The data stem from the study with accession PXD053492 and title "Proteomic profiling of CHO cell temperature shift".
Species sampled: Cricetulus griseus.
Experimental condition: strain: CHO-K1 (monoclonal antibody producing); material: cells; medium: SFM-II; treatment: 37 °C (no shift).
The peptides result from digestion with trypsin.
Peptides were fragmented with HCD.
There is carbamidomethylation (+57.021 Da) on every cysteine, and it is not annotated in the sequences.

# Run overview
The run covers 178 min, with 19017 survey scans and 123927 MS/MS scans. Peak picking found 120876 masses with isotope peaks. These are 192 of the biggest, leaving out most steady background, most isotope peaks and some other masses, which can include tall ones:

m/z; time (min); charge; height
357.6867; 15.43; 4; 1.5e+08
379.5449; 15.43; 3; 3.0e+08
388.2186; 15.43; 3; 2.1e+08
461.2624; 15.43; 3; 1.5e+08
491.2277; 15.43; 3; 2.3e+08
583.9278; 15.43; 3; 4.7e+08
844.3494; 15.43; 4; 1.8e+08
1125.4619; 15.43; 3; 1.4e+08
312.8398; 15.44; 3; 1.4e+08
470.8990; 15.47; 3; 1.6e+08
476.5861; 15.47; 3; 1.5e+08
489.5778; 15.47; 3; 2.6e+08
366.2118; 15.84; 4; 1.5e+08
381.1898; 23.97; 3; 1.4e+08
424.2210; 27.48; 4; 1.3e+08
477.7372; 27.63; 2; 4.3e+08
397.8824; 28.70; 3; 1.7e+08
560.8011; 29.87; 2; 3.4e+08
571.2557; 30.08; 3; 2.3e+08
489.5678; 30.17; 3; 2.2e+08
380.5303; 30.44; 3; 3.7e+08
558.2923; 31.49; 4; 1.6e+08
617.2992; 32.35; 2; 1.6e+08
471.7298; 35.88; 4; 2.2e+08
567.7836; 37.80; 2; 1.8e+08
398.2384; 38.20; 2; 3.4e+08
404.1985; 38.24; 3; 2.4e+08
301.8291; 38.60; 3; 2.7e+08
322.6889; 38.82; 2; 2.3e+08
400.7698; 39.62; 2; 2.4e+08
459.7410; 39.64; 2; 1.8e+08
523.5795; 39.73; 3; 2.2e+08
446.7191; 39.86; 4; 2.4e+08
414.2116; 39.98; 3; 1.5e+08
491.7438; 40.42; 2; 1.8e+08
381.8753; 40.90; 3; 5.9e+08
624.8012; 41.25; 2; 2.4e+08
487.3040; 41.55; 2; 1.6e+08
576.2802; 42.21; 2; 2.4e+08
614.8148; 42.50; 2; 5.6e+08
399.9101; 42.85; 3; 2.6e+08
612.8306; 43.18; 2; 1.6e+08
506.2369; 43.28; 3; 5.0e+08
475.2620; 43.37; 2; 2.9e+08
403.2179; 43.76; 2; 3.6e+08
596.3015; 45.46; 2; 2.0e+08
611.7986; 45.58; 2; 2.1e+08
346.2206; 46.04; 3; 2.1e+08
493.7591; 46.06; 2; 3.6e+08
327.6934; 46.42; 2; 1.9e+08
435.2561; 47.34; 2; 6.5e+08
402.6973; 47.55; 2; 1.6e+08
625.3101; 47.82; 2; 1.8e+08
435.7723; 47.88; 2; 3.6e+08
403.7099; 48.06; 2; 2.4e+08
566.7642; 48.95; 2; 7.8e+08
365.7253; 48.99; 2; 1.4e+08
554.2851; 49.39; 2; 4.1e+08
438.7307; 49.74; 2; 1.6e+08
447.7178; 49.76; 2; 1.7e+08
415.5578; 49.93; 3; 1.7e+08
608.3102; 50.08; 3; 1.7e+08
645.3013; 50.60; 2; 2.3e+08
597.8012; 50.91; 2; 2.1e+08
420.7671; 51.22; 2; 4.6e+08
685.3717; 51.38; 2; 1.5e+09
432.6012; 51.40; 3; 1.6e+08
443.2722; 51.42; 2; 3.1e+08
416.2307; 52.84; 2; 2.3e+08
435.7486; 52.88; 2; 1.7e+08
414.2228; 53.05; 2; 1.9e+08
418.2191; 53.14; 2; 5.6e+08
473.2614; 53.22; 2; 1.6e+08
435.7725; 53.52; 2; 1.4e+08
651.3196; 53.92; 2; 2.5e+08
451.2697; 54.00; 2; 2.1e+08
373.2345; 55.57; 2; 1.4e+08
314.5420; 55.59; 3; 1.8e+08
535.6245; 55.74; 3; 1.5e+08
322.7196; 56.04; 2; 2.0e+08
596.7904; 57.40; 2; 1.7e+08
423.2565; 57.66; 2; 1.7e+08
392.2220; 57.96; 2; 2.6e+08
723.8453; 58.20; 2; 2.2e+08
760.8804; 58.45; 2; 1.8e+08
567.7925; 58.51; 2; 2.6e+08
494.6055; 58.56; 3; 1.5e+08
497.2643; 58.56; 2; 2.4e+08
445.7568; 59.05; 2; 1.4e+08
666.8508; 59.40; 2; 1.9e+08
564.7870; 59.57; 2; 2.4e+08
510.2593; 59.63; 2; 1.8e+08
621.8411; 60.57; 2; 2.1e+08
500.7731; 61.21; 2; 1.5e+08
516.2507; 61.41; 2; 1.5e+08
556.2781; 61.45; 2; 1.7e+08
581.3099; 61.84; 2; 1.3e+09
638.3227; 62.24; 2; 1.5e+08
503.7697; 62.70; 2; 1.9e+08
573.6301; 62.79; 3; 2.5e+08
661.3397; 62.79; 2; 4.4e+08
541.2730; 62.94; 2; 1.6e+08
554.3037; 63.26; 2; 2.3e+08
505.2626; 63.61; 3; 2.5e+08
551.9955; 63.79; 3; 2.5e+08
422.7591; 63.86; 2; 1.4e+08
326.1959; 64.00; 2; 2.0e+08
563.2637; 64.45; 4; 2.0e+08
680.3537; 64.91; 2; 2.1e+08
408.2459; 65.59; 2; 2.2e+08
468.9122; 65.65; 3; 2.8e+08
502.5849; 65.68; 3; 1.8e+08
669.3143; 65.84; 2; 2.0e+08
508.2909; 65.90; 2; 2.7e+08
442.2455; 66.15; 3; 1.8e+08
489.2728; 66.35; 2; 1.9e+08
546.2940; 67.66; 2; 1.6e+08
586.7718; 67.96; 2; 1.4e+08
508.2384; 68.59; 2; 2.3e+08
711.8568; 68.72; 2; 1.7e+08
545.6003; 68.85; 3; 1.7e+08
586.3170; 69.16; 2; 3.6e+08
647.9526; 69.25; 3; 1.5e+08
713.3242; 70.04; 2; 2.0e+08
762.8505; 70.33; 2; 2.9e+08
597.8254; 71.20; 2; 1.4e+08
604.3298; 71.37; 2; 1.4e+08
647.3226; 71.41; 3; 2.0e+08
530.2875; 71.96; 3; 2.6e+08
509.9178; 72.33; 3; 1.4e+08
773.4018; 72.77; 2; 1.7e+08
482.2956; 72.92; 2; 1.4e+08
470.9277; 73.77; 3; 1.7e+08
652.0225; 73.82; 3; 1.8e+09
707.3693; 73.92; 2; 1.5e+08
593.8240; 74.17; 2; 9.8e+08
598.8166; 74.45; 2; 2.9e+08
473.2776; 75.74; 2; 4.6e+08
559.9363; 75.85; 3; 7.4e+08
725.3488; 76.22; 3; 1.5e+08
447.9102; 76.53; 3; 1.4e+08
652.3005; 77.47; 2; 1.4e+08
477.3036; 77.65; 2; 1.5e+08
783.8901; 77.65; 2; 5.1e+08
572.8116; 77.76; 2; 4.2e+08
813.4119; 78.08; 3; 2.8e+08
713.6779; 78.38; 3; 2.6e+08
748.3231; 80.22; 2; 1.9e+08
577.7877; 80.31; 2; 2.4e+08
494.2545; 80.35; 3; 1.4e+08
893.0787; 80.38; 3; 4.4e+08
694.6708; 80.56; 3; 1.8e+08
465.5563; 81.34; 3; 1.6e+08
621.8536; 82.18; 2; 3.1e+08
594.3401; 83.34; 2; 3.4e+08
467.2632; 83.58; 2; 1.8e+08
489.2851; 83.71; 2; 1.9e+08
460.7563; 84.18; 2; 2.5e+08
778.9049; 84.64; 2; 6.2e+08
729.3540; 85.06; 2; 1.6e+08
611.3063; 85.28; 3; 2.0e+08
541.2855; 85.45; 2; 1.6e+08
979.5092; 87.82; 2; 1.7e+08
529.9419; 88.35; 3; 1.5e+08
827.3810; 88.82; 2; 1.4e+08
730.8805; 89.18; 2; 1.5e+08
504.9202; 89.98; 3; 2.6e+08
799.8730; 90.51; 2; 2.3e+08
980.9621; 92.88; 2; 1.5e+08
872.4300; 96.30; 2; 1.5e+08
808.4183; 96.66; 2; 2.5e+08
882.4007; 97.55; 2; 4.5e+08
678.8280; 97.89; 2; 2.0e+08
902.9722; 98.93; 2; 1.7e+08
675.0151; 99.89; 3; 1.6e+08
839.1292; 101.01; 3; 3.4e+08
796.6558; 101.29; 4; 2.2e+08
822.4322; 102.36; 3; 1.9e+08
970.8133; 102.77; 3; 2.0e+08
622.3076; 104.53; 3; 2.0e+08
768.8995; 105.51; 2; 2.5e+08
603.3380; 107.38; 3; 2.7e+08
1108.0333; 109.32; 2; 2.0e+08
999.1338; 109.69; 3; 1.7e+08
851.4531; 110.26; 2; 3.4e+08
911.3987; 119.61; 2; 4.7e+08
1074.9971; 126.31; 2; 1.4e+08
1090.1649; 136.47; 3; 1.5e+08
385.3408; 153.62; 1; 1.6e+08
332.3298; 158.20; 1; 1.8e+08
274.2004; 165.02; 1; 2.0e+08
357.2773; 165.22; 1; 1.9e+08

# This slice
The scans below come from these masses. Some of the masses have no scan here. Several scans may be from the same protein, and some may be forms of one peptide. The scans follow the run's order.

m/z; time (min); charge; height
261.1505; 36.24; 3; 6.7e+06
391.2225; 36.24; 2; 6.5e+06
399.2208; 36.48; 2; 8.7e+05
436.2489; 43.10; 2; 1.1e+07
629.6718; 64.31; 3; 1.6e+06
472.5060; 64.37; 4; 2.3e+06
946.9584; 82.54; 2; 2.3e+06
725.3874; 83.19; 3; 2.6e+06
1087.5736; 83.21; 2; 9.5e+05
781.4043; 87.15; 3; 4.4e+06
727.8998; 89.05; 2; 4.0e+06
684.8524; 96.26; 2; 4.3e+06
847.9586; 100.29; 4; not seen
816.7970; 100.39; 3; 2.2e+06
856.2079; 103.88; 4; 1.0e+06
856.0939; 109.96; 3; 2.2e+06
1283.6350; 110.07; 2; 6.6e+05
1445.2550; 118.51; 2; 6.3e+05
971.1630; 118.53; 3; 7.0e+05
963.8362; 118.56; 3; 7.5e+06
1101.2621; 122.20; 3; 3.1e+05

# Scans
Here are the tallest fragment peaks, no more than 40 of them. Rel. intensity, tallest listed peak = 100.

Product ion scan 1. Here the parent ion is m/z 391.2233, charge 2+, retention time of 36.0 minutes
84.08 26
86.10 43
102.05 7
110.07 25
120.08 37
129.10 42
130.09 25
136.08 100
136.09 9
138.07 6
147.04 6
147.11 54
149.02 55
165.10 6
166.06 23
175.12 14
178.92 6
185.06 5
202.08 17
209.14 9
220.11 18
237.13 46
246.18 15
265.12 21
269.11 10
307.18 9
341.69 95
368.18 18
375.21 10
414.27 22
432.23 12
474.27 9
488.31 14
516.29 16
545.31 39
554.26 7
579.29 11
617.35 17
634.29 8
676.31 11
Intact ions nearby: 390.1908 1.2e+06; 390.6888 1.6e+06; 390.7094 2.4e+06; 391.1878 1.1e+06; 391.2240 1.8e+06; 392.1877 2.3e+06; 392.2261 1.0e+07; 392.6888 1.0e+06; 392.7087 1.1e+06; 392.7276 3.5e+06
Suggested sequence: VHMPGLK
Confidence in the match: probable
Other candidates: n/a
Peak annotations:
ion	m/z
imm. K-NH3	84.08
imm. L/I	86.10
imm. H	110.07
y(1)-H2O	129.10
y(1)-NH3	130.09
y(1)	147.11
a(2)	209.14
b(2)	237.13
int(HM)	269.11
y(6)(2+)	341.69
b(3)	368.18
y(4)	414.27
y(5)	545.31

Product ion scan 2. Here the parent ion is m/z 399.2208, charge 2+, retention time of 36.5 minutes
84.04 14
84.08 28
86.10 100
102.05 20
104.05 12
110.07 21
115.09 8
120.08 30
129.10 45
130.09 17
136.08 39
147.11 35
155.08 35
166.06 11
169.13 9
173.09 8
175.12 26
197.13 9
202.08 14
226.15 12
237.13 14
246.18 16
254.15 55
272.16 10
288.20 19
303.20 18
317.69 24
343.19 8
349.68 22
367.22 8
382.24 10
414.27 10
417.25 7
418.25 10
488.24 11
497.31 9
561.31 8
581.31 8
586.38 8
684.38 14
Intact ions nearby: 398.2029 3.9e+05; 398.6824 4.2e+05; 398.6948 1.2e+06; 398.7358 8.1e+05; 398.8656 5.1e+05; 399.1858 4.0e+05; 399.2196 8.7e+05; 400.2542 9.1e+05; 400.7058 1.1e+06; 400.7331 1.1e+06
Against scan 1, the neutral mass is about 16.00 Da heavier. The peaks in common include scan 1's b(2), y(1) and y(4). Shifted by that mass, divided by the ion's charge: that scan's y(5) to 561.31, y(6)(2+) to 349.68.
Suggested sequence: VHM[Oxidation]PGLK
Confidence in the match: confident
Other candidates: n/a
Peak annotations:
ion	m/z
imm. K-NH3	84.08
imm. L/I	86.10
imm. M	104.05
imm. H	110.07
y(1)-H2O	129.10
y(1)-NH3	130.09
y(1)	147.11
b(2)	237.13
y(6)-CH4SO(2+)	317.69
y(6)(2+)	349.68
precursor-CH4SO(2+)	367.22
y(4)	414.27
y(5)-CH4SO	497.31
y(5)	561.31

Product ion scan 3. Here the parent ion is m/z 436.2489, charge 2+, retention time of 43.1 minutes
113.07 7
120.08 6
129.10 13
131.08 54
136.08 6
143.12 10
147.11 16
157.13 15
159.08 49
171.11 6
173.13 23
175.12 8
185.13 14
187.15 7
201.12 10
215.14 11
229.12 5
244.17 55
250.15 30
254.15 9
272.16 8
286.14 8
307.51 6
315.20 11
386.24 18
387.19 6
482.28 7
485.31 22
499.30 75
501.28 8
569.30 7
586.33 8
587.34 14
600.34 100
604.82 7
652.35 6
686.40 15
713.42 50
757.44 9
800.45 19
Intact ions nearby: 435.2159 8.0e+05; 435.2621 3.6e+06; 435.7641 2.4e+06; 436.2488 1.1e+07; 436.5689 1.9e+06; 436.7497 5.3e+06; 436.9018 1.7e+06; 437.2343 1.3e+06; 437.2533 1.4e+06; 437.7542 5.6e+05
Suggested sequence: ASLDVAAPK
Confidence in the match: confident
Other candidates: n/a
Peak annotations:
ion	m/z
y(1)-H2O	129.10
a(2)	131.08
int(VA-CO)	143.12
y(1)	147.11
b(2)	159.08
int(VA)	171.11
int(SL-CO)	173.13
int(SL)	201.12
int(LD)	229.12
y(2)	244.17
b(3)-H2O	254.15
b(3)	272.16
int(DVA)	286.14
y(3)	315.20
y(4)	386.24
b(4)	387.19
y(5)	485.31
y(6)	600.34
y(7)	713.42
y(8)	800.45

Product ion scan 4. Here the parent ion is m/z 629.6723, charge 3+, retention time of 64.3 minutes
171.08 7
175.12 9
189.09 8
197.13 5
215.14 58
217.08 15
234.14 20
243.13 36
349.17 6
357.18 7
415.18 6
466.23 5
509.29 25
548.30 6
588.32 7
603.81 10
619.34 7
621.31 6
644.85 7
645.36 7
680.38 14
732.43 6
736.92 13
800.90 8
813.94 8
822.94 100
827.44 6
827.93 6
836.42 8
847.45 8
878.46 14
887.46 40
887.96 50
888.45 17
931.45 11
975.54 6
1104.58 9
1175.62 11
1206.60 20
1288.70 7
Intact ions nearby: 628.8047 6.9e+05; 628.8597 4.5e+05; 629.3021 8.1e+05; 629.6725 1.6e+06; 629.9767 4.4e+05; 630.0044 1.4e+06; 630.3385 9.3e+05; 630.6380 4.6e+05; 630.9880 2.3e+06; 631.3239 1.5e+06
Suggested sequence: LEGDLALAEKDLAAKDSK
Confidence in the match: confident
Other candidates: n/a
Peak annotations:
ion	m/z
a(2)	215.14
y(2)	234.14
b(2)	243.13
y(3)	349.17
int(GDLA)	357.18
b(4)	415.18
y(5)	548.30
y(11)(2+)	588.32
y(6)	619.34
y(12)(2+)	644.85
y(12)(2+) 13C	645.36
y(13)(2+)	680.38
y(7)	732.43
y(14)(2+)	736.92
y(16)-H2O(2+)	813.94
y(16)(2+)	822.94
b(16)(2+)	827.44
y(8)	847.45
y(17)-H2O(2+)	878.46
y(17)(2+)	887.46
y(17)(2+) 13C	887.96
y(9)	975.54
y(10)	1104.58
y(11)	1175.62
y(12)	1288.70

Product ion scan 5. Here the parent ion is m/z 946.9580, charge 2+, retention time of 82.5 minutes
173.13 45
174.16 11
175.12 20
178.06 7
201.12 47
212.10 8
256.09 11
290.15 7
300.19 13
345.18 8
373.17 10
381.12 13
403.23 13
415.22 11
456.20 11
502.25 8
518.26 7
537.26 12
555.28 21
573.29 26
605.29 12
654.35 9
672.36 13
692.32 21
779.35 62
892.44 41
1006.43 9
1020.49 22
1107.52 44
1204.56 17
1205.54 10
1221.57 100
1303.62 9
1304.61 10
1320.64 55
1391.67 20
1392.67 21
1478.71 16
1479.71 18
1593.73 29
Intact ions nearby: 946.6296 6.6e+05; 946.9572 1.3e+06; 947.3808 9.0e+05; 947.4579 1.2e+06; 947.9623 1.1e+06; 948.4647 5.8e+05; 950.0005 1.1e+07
Suggested sequence: SLVDSAVNSQLSSSDLDR
Confidence in the match: confident
Other candidates: n/a
Peak annotations:
ion	m/z
a(2)	173.13
y(1)	175.12
b(2)	201.12
y(2)	290.15
b(3)	300.19
int(VDSA)	373.17
y(3)	403.23
b(4)	415.22
b(5)	502.25
y(4)	518.26
b(6)-H2O	555.28
b(6)	573.29
y(5)	605.29
b(7)-H2O	654.35
b(7)	672.36
y(6)	692.32
y(7)	779.35
y(8)	892.44
y(9)	1020.49
y(10)	1107.52
y(11)	1221.57
y(12)-NH3	1303.62
y(12)	1320.64
y(13)	1391.67
y(13) 13C	1392.67
y(14)	1478.71
y(14) 13C	1479.71
y(15)	1593.73

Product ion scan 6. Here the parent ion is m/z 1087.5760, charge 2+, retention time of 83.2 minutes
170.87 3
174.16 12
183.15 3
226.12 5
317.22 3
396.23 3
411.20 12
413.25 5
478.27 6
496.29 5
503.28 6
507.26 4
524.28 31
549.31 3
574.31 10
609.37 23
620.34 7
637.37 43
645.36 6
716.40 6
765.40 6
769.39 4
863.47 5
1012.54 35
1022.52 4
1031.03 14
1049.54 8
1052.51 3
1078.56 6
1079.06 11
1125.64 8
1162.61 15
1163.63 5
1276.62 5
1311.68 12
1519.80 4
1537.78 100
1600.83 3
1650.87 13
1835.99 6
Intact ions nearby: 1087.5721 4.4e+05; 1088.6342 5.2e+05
Suggested sequence: LPQGQLPEGELPAQAAAGADLK
Confidence in the match: confident
Other candidates: n/a
Peak annotations:
ion	m/z
a(2)	183.15
int(PQ)	226.12
b(4)	396.23
int(PQGQ)	411.20
a(5)	496.29
y(5)	503.28
b(5)-NH3	507.26
b(5)	524.28
y(6)	574.31
a(6)	609.37
b(6)-NH3	620.34
b(6)	637.37
y(7)	645.36
y(8)	716.40
y(16)(2+)	769.39
b(8)	863.47
y(11)	1012.54
y(21)-NH3(2+)	1022.52
y(21)(2+)	1031.03
b(10)	1049.54
precursor-H2O(2+)	1078.56
precursor-NH3(2+)	1079.06
y(12)	1125.64
b(11)	1162.61
y(14)	1311.68
y(16)-H2O	1519.80
y(16)	1537.78
b(16)	1600.83
y(17)	1650.87
y(19)	1835.99

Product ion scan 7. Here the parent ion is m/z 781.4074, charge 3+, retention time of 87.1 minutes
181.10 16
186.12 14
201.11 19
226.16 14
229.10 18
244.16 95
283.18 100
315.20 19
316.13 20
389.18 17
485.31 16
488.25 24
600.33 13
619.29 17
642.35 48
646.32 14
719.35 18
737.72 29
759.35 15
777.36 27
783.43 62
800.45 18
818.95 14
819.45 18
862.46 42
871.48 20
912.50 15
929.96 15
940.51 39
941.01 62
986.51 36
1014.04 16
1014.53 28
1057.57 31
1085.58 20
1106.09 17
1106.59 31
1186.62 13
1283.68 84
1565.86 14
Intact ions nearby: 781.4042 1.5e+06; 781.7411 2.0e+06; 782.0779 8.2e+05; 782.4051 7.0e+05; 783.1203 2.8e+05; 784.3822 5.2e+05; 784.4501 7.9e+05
Compared with scan 3, the neutral mass is about 1470.72 Da heavier. Shared peaks include scan 3's y(2), y(3), y(5), y(6) and y(8).
Suggested sequence: MPSFGVSAPGKPTVDASLDVAAPK
Confidence in the match: confident
Other candidates: n/a
Peak annotations:
ion	m/z
int(GK)	186.12
a(2)	201.11
y(2)-H2O	226.16
b(2)	229.10
y(2)	244.16
int(PGK)	283.18
y(3)	315.20
b(3)	316.13
int(PSFG)	389.18
y(5)	485.31
int(PSFGV)	488.25
y(6)	600.33
b(6)	619.29
y(13)(2+)	642.35
y(23)(3+)	737.72
b(8)-H2O	759.35
b(8)	777.36
y(16)(2+)	783.43
y(8)	800.45
y(17)(2+)	818.95
y(17)(2+) 13C	819.45
y(18)(2+)	862.46
y(9)	871.48
y(20)(2+)	940.51
y(20)(2+) 13C	941.01
y(10)	986.51
y(21)(2+)	1014.04
y(22)(2+)	1057.57
y(11)	1085.58
y(23)(2+)	1106.09
y(23)(2+) 13C	1106.59
y(12)	1186.62
y(13)	1283.68
y(16)	1565.86

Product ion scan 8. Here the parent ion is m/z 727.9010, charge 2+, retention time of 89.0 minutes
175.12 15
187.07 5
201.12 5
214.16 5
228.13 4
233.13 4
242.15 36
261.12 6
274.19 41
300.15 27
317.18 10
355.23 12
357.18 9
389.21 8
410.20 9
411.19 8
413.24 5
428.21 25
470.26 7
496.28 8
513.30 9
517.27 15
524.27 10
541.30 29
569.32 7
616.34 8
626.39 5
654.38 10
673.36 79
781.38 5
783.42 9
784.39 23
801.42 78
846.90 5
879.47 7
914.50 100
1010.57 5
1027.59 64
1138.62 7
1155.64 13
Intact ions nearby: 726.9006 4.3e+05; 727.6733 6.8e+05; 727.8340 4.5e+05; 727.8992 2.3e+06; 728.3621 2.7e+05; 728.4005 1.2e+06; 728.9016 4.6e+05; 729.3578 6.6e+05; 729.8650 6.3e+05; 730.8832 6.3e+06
Suggested sequence: ADLQLLQGVQDVR
Confidence in the match: confident
Other candidates: n/a
Peak annotations:
ion	m/z
y(1)	175.12
b(2)	187.07
int(LQ-CO)	214.16
int(VQ)	228.13
int(LQ)	242.15
y(2)	274.19
b(3)	300.15
int(LQL)	355.23
int(DLQ)	357.18
y(3)	389.21
b(4)-H2O	410.20
b(4)-NH3	411.19
b(4)	428.21
int(DLQL)	470.26
a(5)	513.30
y(4)	517.27
b(5)-NH3	524.27
b(5)	541.30
y(10)-H2O(2+)	569.32
y(5)	616.34
a(6)	626.39
b(6)	654.38
y(6)	673.36
y(7)-NH3	784.39
y(7)	801.42
y(8)	914.50
y(9)	1027.59
y(10)-NH3	1138.62
y(10)	1155.64

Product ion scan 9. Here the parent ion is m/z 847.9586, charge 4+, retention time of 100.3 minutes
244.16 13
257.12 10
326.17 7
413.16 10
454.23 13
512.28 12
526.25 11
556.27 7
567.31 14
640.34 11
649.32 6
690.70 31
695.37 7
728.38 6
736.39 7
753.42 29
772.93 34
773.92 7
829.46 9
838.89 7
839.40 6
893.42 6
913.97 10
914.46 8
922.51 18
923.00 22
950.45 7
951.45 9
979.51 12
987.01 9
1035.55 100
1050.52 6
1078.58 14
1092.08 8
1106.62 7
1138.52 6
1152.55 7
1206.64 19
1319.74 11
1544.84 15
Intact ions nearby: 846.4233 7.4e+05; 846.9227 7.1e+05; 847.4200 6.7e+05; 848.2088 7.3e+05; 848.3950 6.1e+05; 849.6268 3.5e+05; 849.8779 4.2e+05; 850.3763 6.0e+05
Suggested sequence: AGQVGVQLPEVQLPEGELPAQAAAGADLKGHLPK
Confidence in the match: probable
Other candidates: n/a
Peak annotations:
ion	m/z
y(2)	244.16
b(3)	257.12
int(PEV)	326.17
int(PEGE)	413.16
int(PEVQ)	454.23
b(6)	512.28
int(PEGEL)	526.25
int(PEVQL)	567.31
b(7)	640.34
y(21)(3+)	690.70
y(22)(3+)	728.38
b(8)-NH3	736.39
b(8)	753.42
y(16)(2+)	772.93
y(17)(2+)	829.46
y(19)-NH3(2+)	913.97
y(19)(2+)	922.51
y(19)(2+) 13C	923.00
b(10)	979.51
y(20)(2+)	987.01
y(21)(2+)	1035.55
b(11)	1078.58
y(22)(2+)	1092.08
y(11)	1106.62
b(12)	1206.64
b(13)	1319.74
y(16)	1544.84

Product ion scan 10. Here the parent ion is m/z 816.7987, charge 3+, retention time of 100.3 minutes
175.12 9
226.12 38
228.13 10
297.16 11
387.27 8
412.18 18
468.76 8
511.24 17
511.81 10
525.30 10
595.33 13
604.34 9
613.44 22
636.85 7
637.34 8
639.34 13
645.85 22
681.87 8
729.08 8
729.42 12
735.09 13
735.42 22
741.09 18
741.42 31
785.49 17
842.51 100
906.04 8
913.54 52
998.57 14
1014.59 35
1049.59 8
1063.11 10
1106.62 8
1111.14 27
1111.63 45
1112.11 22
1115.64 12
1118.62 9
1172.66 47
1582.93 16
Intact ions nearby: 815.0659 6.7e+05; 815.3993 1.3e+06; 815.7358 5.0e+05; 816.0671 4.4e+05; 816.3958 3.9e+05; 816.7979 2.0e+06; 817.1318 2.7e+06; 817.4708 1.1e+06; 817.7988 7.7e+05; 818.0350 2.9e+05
Suggested sequence: AGVPQADVKPSLIGTTAGGDLLVLR
Confidence in the match: confident
Other candidates: n/a
Peak annotations:
ion	m/z
y(1)	175.12
int(PQ)	226.12
b(3)	228.13
int(PQA)	297.16
y(3)	387.27
int(PQAD)	412.18
y(5)	613.44
y(22)(3+)	741.09
y(22)(3+) 13C	741.42
y(7)	785.49
y(8)	842.51
y(9)	913.54
y(20)(2+)	998.57
y(10)	1014.59
y(22)(2+)	1111.14
y(22)(2+) 13C	1111.63
y(11)	1115.64
y(12)	1172.66
y(16)	1582.93

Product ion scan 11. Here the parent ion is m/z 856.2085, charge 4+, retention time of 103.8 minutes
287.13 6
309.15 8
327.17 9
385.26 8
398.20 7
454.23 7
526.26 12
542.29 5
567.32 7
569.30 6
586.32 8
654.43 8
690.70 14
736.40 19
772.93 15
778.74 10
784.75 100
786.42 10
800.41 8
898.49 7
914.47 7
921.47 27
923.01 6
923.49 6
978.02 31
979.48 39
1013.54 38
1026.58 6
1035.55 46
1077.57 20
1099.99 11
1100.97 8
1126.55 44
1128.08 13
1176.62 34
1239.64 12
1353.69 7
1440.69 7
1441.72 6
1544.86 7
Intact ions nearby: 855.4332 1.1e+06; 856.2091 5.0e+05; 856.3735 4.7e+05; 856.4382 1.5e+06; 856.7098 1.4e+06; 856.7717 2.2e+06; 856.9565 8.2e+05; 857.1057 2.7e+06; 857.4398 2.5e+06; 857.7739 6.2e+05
Suggested sequence: TGQVGVMLPEVQLPEGELPAQAAAGADLKGHLPK
Confidence in the match: possible
Other candidates: n/a
Peak annotations:
ion	m/z
b(3)	287.13
int(PEVQ)	454.23
b(6)	542.29
int(PEVQL)	567.32
y(21)(3+)	690.70
y(16)(2+)	772.93
b(8)	786.42
y(20)-H2O(2+)	978.02
y(21)(2+)	1035.55
b(12)	1239.64
y(16)	1544.86

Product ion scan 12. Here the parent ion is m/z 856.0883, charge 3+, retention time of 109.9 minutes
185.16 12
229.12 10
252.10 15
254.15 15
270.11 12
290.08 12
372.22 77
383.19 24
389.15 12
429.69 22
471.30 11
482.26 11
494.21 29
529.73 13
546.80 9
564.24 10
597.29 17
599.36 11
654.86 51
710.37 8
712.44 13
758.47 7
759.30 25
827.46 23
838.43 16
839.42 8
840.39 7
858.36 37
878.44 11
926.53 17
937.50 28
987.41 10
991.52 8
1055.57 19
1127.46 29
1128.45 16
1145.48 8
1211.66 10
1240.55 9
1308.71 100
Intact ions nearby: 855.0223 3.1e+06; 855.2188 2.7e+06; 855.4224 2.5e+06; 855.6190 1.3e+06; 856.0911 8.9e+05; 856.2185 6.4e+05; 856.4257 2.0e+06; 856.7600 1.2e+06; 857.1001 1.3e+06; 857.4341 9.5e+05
Suggested sequence: CEVSGPEVEASLPGVEVDIQVPGAK
Confidence in the match: confident
Other candidates: n/a
Peak annotations:
ion	m/z
int(EV)	229.12
int(PGV)	254.15
b(2)	290.08
y(4)	372.22
int(GPEV)	383.19
b(3)	389.15
y(5)	471.30
int(PGVEV)	482.26
int(PGVEVD)	597.29
y(13)(2+)	654.86
y(7)	712.44
b(7)	759.30
y(8)	827.46
b(8)	858.36
y(9)	926.53
b(9)	987.41
y(10)	1055.57
b(11)-H2O	1127.46
b(11)	1145.48
y(12)	1211.66
b(12)-H2O	1240.55
y(13)	1308.71

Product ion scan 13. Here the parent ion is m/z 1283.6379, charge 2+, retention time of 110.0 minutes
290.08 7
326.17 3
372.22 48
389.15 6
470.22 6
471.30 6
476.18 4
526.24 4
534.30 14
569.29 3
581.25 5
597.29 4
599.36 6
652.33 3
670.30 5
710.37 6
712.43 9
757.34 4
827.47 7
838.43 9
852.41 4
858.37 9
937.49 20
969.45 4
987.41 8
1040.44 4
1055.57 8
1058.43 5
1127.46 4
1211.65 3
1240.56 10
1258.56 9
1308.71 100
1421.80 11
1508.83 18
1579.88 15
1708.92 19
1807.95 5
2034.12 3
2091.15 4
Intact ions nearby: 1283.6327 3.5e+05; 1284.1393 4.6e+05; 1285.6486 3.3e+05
The same neutral mass as scan 12, at another charge and at about the same time. Shared peaks include that scan's b(9), y(4), y(5), y(7), y(8), y(10), y(12) and y(13).
Suggested sequence: CEVSGPEVEASLPGVEVDIQVPGAK
Confidence in the match: confident
Other candidates: n/a
Peak annotations:
ion	m/z
b(2)	290.08
int(PEV)	326.17
y(4)	372.22
b(3)	389.15
y(5)	471.30
b(4)	476.18
int(PGVEVD)	597.29
y(6)	599.36
y(7)	712.43
y(8)	827.47
b(8)	858.37
b(9)	987.41
b(10)-H2O	1040.44
y(10)	1055.57
b(10)	1058.43
b(11)-H2O	1127.46
y(12)	1211.65
b(12)-H2O	1240.56
b(12)	1258.56
y(13)	1308.71
y(14)	1421.80
y(15)	1508.83
y(16)	1579.88
y(17)	1708.92
y(18)	1807.95

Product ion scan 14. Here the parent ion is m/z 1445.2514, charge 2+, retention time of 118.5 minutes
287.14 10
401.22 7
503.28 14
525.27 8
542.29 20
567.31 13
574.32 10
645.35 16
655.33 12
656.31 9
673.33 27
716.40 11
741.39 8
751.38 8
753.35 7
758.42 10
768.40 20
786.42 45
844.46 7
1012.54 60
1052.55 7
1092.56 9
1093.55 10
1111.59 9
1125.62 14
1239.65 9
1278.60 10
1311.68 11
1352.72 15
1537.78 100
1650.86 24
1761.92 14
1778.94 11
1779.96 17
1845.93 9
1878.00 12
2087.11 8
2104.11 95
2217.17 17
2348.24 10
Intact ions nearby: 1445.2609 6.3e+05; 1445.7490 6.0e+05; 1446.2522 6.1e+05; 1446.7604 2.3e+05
Suggested sequence: TGQVGVMLPEVQLPEGELPAQAAAGADLK
Confidence in the match: confident
Other candidates: n/a
Peak annotations:
ion	m/z
b(3)	287.14
int(GVML)	401.22
y(5)	503.28
b(6)-NH3	525.27
b(6)	542.29
int(PEVQL)	567.31
y(6)	574.32
y(7)	645.35
b(7)-H2O	655.33
b(7)-NH3	656.31
b(7)	673.33
y(8)	716.40
a(8)	758.42
b(8)-H2O	768.40
b(8)	786.42
y(9)	844.46
y(11)	1012.54
y(21)(2+)	1052.55
b(11)-H2O	1093.55
b(11)	1111.59
y(12)	1125.62
b(12)	1239.65
y(14)	1311.68
b(13)	1352.72
y(16)	1537.78
y(17)	1650.86
y(18)-NH3	1761.92
y(18)	1778.94
b(18)	1878.00
y(21)	2104.11
y(22)	2217.17
y(23)	2348.24

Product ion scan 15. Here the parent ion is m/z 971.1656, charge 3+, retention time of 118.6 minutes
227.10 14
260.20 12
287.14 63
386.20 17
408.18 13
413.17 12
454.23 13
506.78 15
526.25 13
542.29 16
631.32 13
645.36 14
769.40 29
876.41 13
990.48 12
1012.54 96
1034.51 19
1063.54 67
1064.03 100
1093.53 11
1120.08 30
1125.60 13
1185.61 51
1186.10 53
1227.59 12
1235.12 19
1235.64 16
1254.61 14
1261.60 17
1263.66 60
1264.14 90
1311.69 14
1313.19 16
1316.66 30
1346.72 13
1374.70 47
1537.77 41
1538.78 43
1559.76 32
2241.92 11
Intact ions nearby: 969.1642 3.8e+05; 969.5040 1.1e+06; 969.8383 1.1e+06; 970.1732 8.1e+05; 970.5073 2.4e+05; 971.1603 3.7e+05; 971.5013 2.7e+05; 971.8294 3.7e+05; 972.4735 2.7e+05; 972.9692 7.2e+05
Suggested sequence: TGQVGVMLPEVQLPEGELPAQAAAGADLK, carrying a sodium ion in place of a proton (+21.982 Da) at an undetermined site
Confidence in the match: possible
Other candidates: n/a
Peak annotations:
ion	m/z
int(PE)	227.10
y(2)	260.20
b(3)	287.14
b(4)	386.20
int(PEGE)	413.17
y(11)(2+)	506.78
int(PEGEL)	526.25
b(6)	542.29
y(7)	645.36
y(16)(2+)	769.40
y(11)	1012.54
b(10)	1034.51
y(21)(2+)	1063.54
y(22)(2+)	1120.08
y(23)(2+)	1185.61
y(24)(2+)	1235.12
b(12)	1261.60
y(25)(2+)	1263.66
y(14)	1311.69
y(26)(2+)	1313.19
b(13)	1374.70
y(16)	1537.77
y(16) 13C	1538.78

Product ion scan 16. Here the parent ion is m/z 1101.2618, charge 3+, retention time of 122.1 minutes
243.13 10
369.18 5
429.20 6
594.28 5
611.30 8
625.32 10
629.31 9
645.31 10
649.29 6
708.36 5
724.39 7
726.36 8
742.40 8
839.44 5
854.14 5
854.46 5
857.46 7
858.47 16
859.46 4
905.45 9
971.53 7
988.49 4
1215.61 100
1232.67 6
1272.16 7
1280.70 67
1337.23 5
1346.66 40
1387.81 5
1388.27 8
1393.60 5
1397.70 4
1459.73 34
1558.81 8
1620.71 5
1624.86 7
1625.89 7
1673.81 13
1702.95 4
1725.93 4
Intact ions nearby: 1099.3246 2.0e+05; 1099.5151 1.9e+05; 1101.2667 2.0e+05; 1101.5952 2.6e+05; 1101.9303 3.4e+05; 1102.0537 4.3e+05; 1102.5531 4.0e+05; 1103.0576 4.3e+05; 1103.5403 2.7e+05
Suggested sequence: LEADVTLPPVQGDLKTPDLSIQLPSADLEVK
Confidence in the match: probable
Other candidates: n/a
Peak annotations:
ion	m/z
b(2)	243.13
b(4)	429.20
b(6)-H2O	611.30
b(6)	629.31
b(7)-H2O	724.39
b(7)	742.40
b(8)	839.44
y(16)-H2O(2+)	854.46
y(8)	858.47
y(9)	971.53
y(24)-NH3(2+)	1272.16
y(24)(2+)	1280.70
y(25)(2+)	1337.23
y(15)	1624.86
y(16)	1725.93

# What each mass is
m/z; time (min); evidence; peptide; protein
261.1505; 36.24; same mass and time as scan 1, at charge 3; VHMPGLK; Ahnak2
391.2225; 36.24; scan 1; VHMPGLK; Ahnak2
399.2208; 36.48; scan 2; VHM[Oxidation]PGLK; Ahnak2
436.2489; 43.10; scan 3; ASLDVAAPK; Ahnak2
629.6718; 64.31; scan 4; LEGDLALAEKDLAAKDSK; Ahnak2
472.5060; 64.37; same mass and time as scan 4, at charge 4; LEGDLALAEKDLAAKDSK; Ahnak2
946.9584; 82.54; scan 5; SLVDSAVNSQLSSSDLDR; Ahnak2
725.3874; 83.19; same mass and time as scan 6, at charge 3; LPQGQLPEGELPAQAAAGADLK; Ahnak2
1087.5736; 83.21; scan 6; LPQGQLPEGELPAQAAAGADLK; Ahnak2
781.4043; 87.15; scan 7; MPSFGVSAPGKPTVDASLDVAAPK; Ahnak2
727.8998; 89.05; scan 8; ADLQLLQGVQDVR; Ahnak2
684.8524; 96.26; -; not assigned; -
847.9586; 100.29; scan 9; AGQVGVQLPEVQLPEGELPAQAAAGADLKGHLPK; Ahnak2
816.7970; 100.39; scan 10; AGVPQADVKPSLIGTTAGGDLLVLR; Ahnak2
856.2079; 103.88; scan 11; TGQVGVMLPEVQLPEGELPAQAAAGADLKGHLPK (uncertain); Ahnak2, if the peptide is right
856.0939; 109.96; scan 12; CEVSGPEVEASLPGVEVDIQVPGAK; Ahnak2
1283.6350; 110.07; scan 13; CEVSGPEVEASLPGVEVDIQVPGAK; Ahnak2
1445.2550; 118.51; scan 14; TGQVGVMLPEVQLPEGELPAQAAAGADLK; Ahnak2
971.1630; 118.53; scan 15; TGQVGVMLPEVQLPEGELPAQAAAGADLK plus a sodium ion in place of a proton (+21.982 Da), site not determined (only a guess); Ahnak2, if the peptide is right
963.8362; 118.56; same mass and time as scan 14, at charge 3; TGQVGVMLPEVQLPEGELPAQAAAGADLK; Ahnak2
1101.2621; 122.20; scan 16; LEADVTLPPVQGDLKTPDLSIQLPSADLEVK; Ahnak2

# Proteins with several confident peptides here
- Scans 1, 2, 3, 4, 5, 6, 7, 8, 9, 10, 12, 13, 14 and 16: 12 peptides of Protein AHNAK2 isoform X2 (Ahnak2, A0A9J7FZR3). These scans cover residues 995-1066, 1116-1133, 1141-1164, 1254-1278, 1699-1727, 3718-3739, 5378-5395, 5492-5516 and 5552-5564 of its 6223 residues. Scans 11 and 15 may belong here too.